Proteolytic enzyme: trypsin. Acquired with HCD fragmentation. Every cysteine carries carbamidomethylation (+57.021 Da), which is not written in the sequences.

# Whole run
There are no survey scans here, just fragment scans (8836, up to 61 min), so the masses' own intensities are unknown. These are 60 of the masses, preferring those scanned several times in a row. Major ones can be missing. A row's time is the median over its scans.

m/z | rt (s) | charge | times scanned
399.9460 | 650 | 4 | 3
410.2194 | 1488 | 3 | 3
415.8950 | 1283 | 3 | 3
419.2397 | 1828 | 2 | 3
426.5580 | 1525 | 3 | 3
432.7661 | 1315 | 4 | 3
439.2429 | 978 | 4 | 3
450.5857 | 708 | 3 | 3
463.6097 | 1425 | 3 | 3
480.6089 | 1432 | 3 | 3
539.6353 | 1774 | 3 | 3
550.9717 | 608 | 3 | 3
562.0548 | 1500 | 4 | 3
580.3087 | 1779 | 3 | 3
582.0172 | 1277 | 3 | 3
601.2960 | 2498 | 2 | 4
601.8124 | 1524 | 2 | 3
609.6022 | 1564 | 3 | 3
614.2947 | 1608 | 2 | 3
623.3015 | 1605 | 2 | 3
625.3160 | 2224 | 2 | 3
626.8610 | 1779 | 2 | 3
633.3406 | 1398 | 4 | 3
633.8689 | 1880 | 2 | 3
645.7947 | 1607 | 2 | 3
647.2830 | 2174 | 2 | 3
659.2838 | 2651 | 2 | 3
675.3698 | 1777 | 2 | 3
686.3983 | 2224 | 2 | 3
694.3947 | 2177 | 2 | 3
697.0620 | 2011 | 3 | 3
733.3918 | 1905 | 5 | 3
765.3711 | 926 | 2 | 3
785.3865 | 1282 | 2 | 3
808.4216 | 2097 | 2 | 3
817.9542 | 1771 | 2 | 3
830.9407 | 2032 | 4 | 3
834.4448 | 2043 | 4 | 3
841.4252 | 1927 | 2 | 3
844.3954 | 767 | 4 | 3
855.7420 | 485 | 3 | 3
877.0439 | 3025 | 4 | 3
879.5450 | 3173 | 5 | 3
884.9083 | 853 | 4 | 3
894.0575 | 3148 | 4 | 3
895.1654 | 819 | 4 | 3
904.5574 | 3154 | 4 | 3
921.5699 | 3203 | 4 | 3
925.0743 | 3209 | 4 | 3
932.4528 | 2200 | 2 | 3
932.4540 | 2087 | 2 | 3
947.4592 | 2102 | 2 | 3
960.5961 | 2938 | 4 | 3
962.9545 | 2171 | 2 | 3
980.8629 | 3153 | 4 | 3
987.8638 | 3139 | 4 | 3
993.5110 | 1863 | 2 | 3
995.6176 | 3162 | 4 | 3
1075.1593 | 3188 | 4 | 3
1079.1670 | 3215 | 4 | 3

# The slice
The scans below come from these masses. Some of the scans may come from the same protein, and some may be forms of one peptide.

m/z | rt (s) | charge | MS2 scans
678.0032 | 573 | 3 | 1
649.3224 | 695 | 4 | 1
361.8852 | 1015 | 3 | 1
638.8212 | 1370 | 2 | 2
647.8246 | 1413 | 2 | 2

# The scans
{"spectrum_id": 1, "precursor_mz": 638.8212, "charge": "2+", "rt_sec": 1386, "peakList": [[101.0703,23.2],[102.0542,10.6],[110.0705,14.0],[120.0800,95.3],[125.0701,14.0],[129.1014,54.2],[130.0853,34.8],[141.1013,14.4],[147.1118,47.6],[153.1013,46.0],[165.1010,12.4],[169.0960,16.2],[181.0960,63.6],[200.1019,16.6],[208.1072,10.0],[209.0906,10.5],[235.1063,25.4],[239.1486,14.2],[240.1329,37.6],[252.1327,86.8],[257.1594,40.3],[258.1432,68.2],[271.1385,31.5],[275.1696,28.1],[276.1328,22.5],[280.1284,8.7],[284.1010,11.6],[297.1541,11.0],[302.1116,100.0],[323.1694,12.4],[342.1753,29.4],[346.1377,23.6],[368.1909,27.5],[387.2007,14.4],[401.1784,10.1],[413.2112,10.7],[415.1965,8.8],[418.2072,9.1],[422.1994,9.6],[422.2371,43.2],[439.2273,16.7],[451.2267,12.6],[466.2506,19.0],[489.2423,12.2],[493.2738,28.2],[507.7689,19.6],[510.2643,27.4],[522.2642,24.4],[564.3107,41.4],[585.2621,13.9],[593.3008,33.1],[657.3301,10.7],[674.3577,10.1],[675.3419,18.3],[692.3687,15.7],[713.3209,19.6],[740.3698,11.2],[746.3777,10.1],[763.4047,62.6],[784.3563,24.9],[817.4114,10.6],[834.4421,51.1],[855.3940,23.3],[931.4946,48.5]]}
Leading candidate: DFT[Dehydrated]PAAQAAFQK
How sure: 0.80
Other possibilities: D[Dehydrated]FTPAAQAAFQK, 0.10
Same sequence; the site is what is uncertain.
Assigned peaks under the best match: y1 = 147.1118; y2 = 275.1696; y3 = 422.2371; y4 = 493.2738; y5 = 564.3107; y6 = 692.3687; y7 = 763.4047; y8 = 834.4421; y9 = 931.4946; y9++ = 466.2506; y10++ = 507.7689; b3 = 346.1377; b6 = 585.2621; b7 = 713.3209; b8 = 784.3563; b9 = 855.3940; y1-H2O = 129.1014; y1-NH3 = 130.0853; y2-H2O = 257.1594; y2-NH3 = 258.1432; y6-NH3 = 675.3419; y7-NH3 = 746.3777; y8-NH3 = 817.4114; a2 = 235.1063; internal PA-CO = 141.1013; internal T[Dehydrated]P-CO = 153.1013; internal PA = 169.0960; internal T[Dehydrated]P = 181.0960; internal AQ = 200.1019; internal PAA = 240.1329; internal T[Dehydrated]PA = 252.1327; internal AAQ = 271.1385; internal FQ = 276.1328; internal T[Dehydrated]PAA = 323.1694; internal AAQA = 342.1753; internal PAAQ = 368.1909; internal QAAF = 418.2072; internal PAAQA = 439.2273; internal PAAQAA = 510.2643; Imm-Q = 101.0703; Imm-F = 120.0800

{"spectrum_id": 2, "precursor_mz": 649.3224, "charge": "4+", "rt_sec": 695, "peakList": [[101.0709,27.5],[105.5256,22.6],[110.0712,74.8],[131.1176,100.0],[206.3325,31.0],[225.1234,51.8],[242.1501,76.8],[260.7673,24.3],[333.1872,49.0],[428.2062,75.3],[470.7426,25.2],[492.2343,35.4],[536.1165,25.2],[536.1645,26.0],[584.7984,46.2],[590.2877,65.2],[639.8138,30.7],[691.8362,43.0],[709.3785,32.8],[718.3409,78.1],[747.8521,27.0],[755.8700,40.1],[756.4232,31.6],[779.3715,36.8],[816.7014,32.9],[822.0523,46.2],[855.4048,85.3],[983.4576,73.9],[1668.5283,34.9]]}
Leading candidate: LQQDRLNSEQSQALQHQQETGR
How sure: 0.90
Assigned peaks: y3 = 333.1872; y5 = 590.2877; y6 = 718.3409; y7 = 855.4048; y7++ = 428.2062; y8 = 983.4576; y8++ = 492.2343; y12++ = 691.8362; y13++ = 755.8700; b2 = 242.1501; y11-NH3++ = 639.8138; b2-NH3 = 225.1234; Imm-Q = 101.0709; Imm-H = 110.0712

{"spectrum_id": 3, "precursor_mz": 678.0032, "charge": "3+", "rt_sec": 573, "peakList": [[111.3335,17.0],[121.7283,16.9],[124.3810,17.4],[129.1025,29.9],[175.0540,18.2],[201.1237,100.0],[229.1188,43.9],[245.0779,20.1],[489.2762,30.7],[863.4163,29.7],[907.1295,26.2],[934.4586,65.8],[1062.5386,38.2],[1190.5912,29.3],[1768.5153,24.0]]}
Leading candidate: VEEDIQQQKATGSEVSQR
How sure: 0.90
Assigned peaks: y4 = 489.2762; y8 = 863.4163; y9 = 934.4586; y10 = 1062.5386; y11 = 1190.5912; b2 = 229.1188; a2 = 201.1237; internal ED = 245.0779

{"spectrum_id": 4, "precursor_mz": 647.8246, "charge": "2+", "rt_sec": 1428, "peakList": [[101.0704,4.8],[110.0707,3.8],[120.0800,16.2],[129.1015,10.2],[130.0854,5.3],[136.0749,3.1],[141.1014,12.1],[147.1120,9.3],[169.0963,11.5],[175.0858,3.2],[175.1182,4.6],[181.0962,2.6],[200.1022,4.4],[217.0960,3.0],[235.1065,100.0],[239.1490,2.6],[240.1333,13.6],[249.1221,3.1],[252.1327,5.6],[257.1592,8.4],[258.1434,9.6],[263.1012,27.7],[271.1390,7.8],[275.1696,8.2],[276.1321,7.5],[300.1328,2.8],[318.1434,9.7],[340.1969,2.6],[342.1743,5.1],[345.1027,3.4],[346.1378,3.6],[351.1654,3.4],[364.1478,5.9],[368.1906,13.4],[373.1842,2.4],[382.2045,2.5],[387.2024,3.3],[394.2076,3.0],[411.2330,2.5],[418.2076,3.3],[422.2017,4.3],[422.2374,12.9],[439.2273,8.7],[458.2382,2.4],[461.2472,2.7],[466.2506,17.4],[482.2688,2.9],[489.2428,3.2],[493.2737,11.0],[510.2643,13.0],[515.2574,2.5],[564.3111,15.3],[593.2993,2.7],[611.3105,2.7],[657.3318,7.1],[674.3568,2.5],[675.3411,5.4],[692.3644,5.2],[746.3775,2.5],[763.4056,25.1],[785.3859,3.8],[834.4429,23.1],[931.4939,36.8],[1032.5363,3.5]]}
Leading candidate: DFTPAAQAAFQK
How sure: 0.99
Assigned peaks: y1 = 147.1120; y2 = 275.1696; y3 = 422.2374; y4 = 493.2737; y5 = 564.3111; y6 = 692.3644; y7 = 763.4056; y7++ = 382.2045; y8 = 834.4429; y9 = 931.4939; y9++ = 466.2506; y10 = 1032.5363; b2 = 263.1012; b3 = 364.1478; y1-H2O = 129.1015; y1-NH3 = 130.0854; y2-H2O = 257.1592; y2-NH3 = 258.1434; y6-NH3 = 675.3411; y7-NH3 = 746.3775; b3-H2O = 346.1378; a2 = 235.1065; internal PA-CO = 141.1014; internal PA = 169.0963; internal AQ = 200.1022; internal PAA = 240.1333; internal FT = 249.1221; internal AAQ = 271.1390; internal FQ = 276.1321; internal AAQA = 342.1743; internal PAAQ = 368.1906; internal QAAF = 418.2076; internal PAAQA = 439.2273; internal PAAQAA = 510.2643; Imm-Q = 101.0704; Imm-F = 120.0800

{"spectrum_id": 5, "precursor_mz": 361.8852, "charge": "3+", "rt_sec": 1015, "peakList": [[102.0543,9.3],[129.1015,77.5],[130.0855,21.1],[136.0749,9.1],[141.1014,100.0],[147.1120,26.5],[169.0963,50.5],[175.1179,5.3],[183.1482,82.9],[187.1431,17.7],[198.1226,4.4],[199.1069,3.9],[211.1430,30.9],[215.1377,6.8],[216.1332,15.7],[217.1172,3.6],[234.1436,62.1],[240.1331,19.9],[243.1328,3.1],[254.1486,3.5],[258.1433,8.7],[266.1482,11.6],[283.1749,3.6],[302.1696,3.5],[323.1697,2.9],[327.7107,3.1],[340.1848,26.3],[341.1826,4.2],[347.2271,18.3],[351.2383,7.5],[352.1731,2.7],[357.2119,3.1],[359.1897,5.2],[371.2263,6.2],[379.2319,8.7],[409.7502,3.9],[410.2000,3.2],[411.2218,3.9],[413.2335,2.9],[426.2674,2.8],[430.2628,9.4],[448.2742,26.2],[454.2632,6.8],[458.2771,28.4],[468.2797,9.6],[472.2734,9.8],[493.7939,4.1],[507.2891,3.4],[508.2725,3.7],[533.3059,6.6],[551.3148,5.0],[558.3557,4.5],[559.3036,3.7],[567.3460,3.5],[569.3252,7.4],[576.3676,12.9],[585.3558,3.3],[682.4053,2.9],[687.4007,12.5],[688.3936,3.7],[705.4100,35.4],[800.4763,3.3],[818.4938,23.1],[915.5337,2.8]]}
Leading candidate: PAPIEKTISK
How sure: 0.99
Assigned peaks: y1 = 147.1120; y2 = 234.1436; y3 = 347.2271; y4 = 448.2742; y5 = 576.3676; y6 = 705.4100; y7 = 818.4938; y7++ = 409.7502; y8++ = 458.2771; y9++ = 493.7939; b2 = 169.0963; b3 = 266.1482; b4 = 379.2319; b5 = 508.2725; y1-H2O = 129.1015; y1-NH3 = 130.0855; y2-H2O = 216.1332; y2-NH3 = 217.1172; y4-H2O = 430.2628; y5-H2O = 558.3557; y6-H2O = 687.4007; y7-H2O = 800.4763; a2 = 141.1014; a4 = 351.2383; internal PI-CO = 183.1482; internal TI-CO = 187.1431; internal PI = 211.1430; internal TI = 215.1377; internal EK-H2O = 240.1331; internal IE = 243.1328; internal EK = 258.1433; internal TIS = 302.1696; internal PIE = 340.1848; internal EKT-H2O = 341.1826; internal EKT = 359.1897; internal IEK = 371.2263; internal APIE = 411.2218; internal PIEK = 468.2797; internal IEKT = 472.2734; internal PIEKT = 569.3252; internal PIEKTI = 682.4053; Imm-E = 102.0543

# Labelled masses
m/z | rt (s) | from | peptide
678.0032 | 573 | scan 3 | VEEDIQQQKATGSEVSQR
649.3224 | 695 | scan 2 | LQQDRLNSEQSQALQHQQETGR
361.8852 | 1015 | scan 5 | PAPIEKTISK
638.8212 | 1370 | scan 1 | DFT[Dehydrated]PAAQAAFQK (site uncertain)
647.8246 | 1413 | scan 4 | DFTPAAQAAFQK